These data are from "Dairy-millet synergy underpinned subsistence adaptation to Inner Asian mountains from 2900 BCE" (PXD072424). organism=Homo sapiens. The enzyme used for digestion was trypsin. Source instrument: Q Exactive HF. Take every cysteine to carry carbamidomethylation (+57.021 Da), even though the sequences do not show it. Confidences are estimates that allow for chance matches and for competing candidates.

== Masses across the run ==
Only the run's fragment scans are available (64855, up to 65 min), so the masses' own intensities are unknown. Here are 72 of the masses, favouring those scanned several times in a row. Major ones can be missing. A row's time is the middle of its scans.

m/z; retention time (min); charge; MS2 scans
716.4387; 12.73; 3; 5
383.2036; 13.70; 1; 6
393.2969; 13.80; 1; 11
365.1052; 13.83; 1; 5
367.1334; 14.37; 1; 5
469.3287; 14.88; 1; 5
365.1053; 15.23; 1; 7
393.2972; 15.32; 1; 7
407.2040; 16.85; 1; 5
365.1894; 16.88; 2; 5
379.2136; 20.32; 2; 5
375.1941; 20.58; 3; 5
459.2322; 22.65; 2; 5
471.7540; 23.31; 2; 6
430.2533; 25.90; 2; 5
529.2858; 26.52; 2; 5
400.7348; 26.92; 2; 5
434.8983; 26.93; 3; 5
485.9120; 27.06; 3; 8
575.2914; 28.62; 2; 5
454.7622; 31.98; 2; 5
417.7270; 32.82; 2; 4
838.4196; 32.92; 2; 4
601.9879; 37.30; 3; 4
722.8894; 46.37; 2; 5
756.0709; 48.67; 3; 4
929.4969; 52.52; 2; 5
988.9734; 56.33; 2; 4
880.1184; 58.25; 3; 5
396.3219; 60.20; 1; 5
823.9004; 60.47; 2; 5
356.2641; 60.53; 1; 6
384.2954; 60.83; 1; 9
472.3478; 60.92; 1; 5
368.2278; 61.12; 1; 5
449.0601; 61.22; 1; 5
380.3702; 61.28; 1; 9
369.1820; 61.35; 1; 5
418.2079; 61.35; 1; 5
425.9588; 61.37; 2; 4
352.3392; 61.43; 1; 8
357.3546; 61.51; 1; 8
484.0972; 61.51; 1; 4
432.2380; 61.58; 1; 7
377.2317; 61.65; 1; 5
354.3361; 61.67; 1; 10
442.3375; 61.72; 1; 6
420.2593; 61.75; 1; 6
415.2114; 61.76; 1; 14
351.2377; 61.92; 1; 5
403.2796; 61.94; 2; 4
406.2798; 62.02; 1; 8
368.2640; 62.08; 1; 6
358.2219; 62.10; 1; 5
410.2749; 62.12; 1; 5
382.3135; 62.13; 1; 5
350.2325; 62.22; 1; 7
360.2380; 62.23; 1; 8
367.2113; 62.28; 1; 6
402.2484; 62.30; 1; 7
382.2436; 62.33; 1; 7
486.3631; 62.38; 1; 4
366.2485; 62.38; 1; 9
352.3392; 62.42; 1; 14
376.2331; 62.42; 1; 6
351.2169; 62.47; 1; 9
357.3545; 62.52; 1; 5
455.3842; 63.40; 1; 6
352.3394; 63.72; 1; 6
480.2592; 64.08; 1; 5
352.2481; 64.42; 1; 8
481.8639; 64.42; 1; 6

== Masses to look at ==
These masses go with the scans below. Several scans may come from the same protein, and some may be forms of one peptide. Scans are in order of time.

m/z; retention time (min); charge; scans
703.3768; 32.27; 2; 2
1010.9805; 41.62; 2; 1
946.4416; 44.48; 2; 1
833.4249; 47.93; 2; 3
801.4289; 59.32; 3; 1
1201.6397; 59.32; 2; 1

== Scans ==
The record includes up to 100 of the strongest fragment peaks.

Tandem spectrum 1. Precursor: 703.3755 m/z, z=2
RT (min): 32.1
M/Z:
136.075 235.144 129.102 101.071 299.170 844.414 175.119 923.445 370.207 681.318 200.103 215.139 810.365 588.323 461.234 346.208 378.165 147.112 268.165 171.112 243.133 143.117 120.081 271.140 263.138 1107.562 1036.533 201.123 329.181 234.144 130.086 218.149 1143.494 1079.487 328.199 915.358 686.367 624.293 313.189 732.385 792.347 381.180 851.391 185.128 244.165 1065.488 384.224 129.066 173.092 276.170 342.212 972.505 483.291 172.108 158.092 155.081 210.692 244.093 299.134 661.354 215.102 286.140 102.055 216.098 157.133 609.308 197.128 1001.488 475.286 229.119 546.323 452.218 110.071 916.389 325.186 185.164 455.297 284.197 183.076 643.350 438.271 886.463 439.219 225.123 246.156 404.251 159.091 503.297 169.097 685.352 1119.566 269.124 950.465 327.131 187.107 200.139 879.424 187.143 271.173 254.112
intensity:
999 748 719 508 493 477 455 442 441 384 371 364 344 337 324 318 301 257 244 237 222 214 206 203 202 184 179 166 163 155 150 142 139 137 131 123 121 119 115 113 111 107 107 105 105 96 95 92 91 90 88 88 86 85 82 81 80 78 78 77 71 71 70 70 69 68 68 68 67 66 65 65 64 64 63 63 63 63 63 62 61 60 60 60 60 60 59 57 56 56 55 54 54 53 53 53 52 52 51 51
Peptide matches:
* VQAAILM[+15.9949]GDKSEK, toss-up, 50%
* VAQAILM[+15.9949]GDKSEK, long shot, 5%
Two adjacent residues could be the other way round.
Ions assigned (first sequence): 129.102 is y(1)-H2O, 101.071 is immonium Q, 299.170 is b(3), 923.445 is y(8), 370.207 is b(4), 810.365 is y(7), 147.112 is y(1), 1107.562 is y(10), 1036.533 is y(9), 130.086 is y(1)-NH3, 792.347 is y(7)-H2O, 342.212 is a(4), 483.291 is b(5), 102.055 is immonium E, 455.297 is a(5), 200.139 is a(2), 271.173 is a(3)

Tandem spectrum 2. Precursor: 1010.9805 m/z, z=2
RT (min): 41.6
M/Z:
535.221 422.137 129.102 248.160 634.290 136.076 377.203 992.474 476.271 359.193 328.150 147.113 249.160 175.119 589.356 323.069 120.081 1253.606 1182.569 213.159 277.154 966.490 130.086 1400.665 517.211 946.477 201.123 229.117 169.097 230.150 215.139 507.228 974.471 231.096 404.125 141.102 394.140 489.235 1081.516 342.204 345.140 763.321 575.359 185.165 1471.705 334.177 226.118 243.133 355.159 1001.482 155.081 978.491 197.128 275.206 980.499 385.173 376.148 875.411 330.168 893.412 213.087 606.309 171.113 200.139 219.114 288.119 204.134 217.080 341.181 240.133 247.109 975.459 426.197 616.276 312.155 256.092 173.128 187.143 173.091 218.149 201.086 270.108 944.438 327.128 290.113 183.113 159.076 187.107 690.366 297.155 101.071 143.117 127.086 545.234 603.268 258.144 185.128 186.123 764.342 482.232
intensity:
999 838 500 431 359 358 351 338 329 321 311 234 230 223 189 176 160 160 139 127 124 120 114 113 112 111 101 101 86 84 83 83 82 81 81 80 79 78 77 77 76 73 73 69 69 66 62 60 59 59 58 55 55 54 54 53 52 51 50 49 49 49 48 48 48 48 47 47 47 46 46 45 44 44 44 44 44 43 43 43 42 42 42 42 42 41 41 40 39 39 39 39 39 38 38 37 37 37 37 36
Peptide matches:
* LYGSEAFATDFQ[+0.9840]DSAAAKK, near certain, 98%
Ions assigned: 129.102 is y(1)-H2O, 136.076 is immonium Y, 147.113 is y(1), 249.160 is a(2), 120.081 is immonium F, 1253.606 is y(12), 1182.569 is y(11), 277.154 is b(2), 966.490 is y(9), 130.086 is y(1)-NH3, 1400.665 is y(13), 1081.516 is y(10), 575.359 is y(6), 1471.705 is y(14), 334.177 is b(3), 275.206 is y(2), 690.366 is y(7), 603.268 is b(6)-H2O

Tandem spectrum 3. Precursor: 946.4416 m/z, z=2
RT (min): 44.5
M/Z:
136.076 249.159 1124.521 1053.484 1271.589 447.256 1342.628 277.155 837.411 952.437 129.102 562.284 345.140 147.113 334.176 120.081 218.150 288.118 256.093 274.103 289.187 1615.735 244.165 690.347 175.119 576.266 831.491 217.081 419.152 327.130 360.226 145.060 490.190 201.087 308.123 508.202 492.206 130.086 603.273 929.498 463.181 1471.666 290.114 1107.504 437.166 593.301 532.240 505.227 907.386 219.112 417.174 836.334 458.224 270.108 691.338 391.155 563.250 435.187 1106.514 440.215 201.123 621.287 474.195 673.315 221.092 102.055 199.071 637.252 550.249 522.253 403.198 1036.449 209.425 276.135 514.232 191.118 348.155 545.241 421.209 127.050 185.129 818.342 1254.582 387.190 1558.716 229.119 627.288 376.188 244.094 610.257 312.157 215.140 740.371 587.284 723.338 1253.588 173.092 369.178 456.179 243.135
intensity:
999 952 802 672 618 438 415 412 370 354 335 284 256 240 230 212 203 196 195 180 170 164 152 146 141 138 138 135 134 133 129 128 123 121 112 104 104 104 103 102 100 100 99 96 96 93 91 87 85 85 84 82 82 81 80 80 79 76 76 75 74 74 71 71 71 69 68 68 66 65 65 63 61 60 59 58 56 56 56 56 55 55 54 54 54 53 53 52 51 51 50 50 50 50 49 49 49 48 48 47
Relative to scan 2, this peptide measures about 129.08 Da lighter. Recurring here: that scan's b(2), b(3) and y(1). Shifted by that mass: that scan's y(9) to 837.411 (y(8) here), y(10) to 952.437 (y(9) here), y(11) to 1053.484 (y(10) here), y(12) to 1124.521 (y(11) here), y(13) to 1271.589 (y(12) here).
Peptide matches:
* LYGSEAFATDFQDSAAAK, near certain, 99%
Ions assigned: 136.076 is immonium Y, 249.159 is a(2), 1124.521 is y(11), 1053.484 is y(10), 1271.589 is y(12), 447.256 is y(5), 1342.628 is y(13), 277.155 is b(2), 837.411 is y(8), 952.437 is y(9), 129.102 is y(1)-H2O, 562.284 is y(6), 345.140 is int(GSEA), 147.113 is y(1), 334.176 is b(3), 120.081 is immonium F, 218.150 is y(2), 288.118 is int(SEA), 256.093 is int(GSE-H2O), 274.103 is int(GSE), 289.187 is y(3), 1615.735 is y(16), 690.347 is y(7), 217.081 is int(SE), 360.226 is y(4), 145.060 is int(GS), 201.087 is int(EA), 308.123 is int(YGS), 492.206 is int(TDFQ), 130.086 is y(1)-NH3, 603.273 is b(6)-H2O, 1471.666 is y(14), 290.114 is int(YGS-H2O), 1107.504 is y(11)-NH3, 437.166 is int(YGSE), 532.240 is b(5)-H2O, 219.112 is int(AF), 270.108 is int(SEA-H2O), 435.187 is int(SEAF), 1106.514 is y(11)-H2O, 201.123 is y(2)-NH3, 621.287 is b(6), 673.315 is y(7)-NH3, 221.092 is int(YG), 102.055 is immonium E, 199.071 is int(SE-H2O), 550.249 is b(5), 522.253 is a(5), 403.198 is b(4)-H2O, 1036.449 is y(10)-NH3, 276.135 is int(FQ), 191.118 is int(AF-CO), 348.155 is int(EAF), 421.209 is b(4), 127.050 is int(GS-H2O), 1254.582 is y(12)-H2O iso1, 627.288 is y(12)-H2O++, 244.094 is int(QD), 1253.588 is y(12)-H2O, 173.092 is int(AT)

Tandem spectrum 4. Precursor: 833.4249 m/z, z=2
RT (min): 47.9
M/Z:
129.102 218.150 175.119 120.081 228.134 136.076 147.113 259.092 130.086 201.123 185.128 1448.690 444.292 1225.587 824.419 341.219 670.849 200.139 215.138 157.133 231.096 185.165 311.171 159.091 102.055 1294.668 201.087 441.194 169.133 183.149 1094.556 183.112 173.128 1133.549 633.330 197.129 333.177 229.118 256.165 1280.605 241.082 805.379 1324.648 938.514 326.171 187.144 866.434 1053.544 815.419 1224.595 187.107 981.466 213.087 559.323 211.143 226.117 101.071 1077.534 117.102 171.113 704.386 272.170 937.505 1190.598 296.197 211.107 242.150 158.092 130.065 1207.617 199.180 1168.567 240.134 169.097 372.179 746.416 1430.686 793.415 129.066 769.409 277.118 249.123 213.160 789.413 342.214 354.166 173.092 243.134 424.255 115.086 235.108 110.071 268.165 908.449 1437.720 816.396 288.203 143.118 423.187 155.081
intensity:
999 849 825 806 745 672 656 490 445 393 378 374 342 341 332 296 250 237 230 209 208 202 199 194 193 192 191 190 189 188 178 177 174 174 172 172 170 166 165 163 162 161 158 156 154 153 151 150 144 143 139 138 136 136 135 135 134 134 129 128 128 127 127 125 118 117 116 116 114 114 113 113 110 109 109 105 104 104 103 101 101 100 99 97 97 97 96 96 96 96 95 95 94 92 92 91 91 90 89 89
Peptide matches:
* EQ[+0.9840]LSLLDRFTEDAK, near certain, 98%
Ions assigned: 129.102 is y(1)-H2O, 218.150 is y(2), 120.081 is immonium F, 147.113 is y(1), 259.092 is b(2), 130.086 is y(1)-NH3, 201.123 is y(2)-NH3, 1448.690 is b(12), 824.419 is precursor-H2O++, 200.139 is y(2)-H2O, 231.096 is a(2), 102.055 is a(1), 1294.668 is y(11), 441.194 is b(4)-H2O, 1094.556 is y(9), 333.177 is y(3), 241.082 is b(2)-H2O, 866.434 is y(7), 981.466 is y(8), 1077.534 is y(9)-NH3, 704.386 is y(12)++, 1190.598 is y(10)-NH3, 1207.617 is y(10), 372.179 is b(3), 1430.686 is b(12)-H2O, 354.166 is b(3)-H2O

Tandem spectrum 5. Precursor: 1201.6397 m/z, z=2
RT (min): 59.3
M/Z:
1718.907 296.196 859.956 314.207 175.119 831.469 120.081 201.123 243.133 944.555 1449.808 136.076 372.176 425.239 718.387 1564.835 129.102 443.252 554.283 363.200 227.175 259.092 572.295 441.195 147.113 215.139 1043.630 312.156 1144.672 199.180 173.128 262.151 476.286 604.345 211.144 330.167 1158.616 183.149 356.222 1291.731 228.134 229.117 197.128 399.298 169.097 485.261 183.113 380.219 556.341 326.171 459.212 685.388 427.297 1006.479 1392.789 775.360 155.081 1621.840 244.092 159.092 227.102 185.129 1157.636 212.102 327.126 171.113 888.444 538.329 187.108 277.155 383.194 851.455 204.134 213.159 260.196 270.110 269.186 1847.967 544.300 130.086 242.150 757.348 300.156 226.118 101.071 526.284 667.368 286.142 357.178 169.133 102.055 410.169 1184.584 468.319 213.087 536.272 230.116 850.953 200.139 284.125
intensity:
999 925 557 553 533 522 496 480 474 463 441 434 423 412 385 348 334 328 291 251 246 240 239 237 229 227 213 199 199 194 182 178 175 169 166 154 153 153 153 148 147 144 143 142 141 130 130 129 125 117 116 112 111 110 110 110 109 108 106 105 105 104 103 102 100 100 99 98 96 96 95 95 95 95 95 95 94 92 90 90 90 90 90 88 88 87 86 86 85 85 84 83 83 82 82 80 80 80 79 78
Peptide matches:
* LSLLEEPGNGTFTVILNQLTSR, very likely, 90%
Ions assigned: 296.196 is b(3)-H2O, 314.207 is b(3), 175.119 is y(1), 831.469 is y(7), 120.081 is immonium F, 201.123 is b(2), 944.555 is y(8), 1449.808 is y(13), 372.176 is int(LEE), 718.387 is y(6), 443.252 is int(SLLE), 363.200 is y(3), 1043.630 is y(9), 1144.672 is y(10), 173.128 is a(2), 262.151 is y(2), 476.286 is y(4), 604.345 is y(5), 1291.731 is y(11), 399.298 is a(4), 485.261 is int(LLEE), 183.113 is b(2)-H2O, 556.341 is b(5), 685.388 is b(6), 427.297 is b(4), 1392.789 is y(12), 538.329 is b(5)-H2O, 851.455 is y(16)-NH3++ iso1, 101.071 is immonium Q, 667.368 is b(6)-H2O, 102.055 is immonium E, 850.953 is y(16)-NH3++, 284.125 is int(EPG)

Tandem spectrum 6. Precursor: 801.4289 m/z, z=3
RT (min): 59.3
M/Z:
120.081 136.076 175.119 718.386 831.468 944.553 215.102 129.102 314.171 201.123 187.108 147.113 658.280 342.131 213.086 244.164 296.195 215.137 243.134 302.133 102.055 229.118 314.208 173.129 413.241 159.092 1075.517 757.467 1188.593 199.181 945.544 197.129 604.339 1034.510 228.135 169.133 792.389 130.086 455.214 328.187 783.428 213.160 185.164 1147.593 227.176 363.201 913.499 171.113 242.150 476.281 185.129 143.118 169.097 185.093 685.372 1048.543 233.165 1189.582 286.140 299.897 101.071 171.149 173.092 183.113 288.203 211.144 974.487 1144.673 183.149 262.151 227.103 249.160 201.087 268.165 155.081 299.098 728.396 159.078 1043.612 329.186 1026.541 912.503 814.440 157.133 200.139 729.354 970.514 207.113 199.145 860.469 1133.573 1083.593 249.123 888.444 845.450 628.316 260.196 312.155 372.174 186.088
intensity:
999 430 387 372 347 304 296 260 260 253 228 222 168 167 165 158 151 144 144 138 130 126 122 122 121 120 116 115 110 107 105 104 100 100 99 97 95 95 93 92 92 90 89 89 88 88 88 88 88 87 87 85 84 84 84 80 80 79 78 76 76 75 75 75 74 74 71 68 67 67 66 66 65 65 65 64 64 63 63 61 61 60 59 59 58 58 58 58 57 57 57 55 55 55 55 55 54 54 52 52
The same neutral mass as scan 5, at another charge and at about the same time. Shared peaks include that scan's y(3), y(4), y(5), y(6), y(7), y(8), y(9) and y(10).
Peptide matches:
* LSLLEEPGNGTFTVILNQLTSR, near certain, 99%
Ions assigned: 120.081 is immonium F, 175.119 is y(1), 718.386 is y(6), 831.468 is y(7), 944.553 is y(8), 201.123 is b(2), 296.195 is b(3)-H2O, 102.055 is immonium E, 314.208 is b(3), 173.129 is a(2), 604.339 is y(5), 363.201 is y(3), 476.281 is y(4), 685.372 is b(6), 101.071 is immonium Q, 183.113 is b(2)-H2O, 1144.673 is y(10), 262.151 is y(2), 1043.612 is y(9), 814.440 is y(7)-NH3, 372.174 is int(LEE)

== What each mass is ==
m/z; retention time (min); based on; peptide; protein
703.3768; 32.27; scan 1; VQAAILM[+15.9949]GDKSEK (only a guess); HSPA1L, if the peptide is right
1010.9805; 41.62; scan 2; LYGSEAFATDFQ[+0.9840]DSAAAKK; SERPINA3
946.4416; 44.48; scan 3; LYGSEAFATDFQDSAAAK; SERPINA3
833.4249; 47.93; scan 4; EQ[+0.9840]LSLLDRFTEDAK; SERPINA3
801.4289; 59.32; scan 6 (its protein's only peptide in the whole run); LSLLEEPGNGTFTVILNQLTSR; PIGR (rests on one peptide)
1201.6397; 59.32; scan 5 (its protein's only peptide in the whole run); LSLLEEPGNGTFTVILNQLTSR; PIGR (rests on one peptide)

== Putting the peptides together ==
- Scans 2, 3 and 4: 3 peptides of Alpha-1-antichymotrypsin (SERPINA3, P01011). These scans cover residues 145-158 and 160-178 of its 423 residues.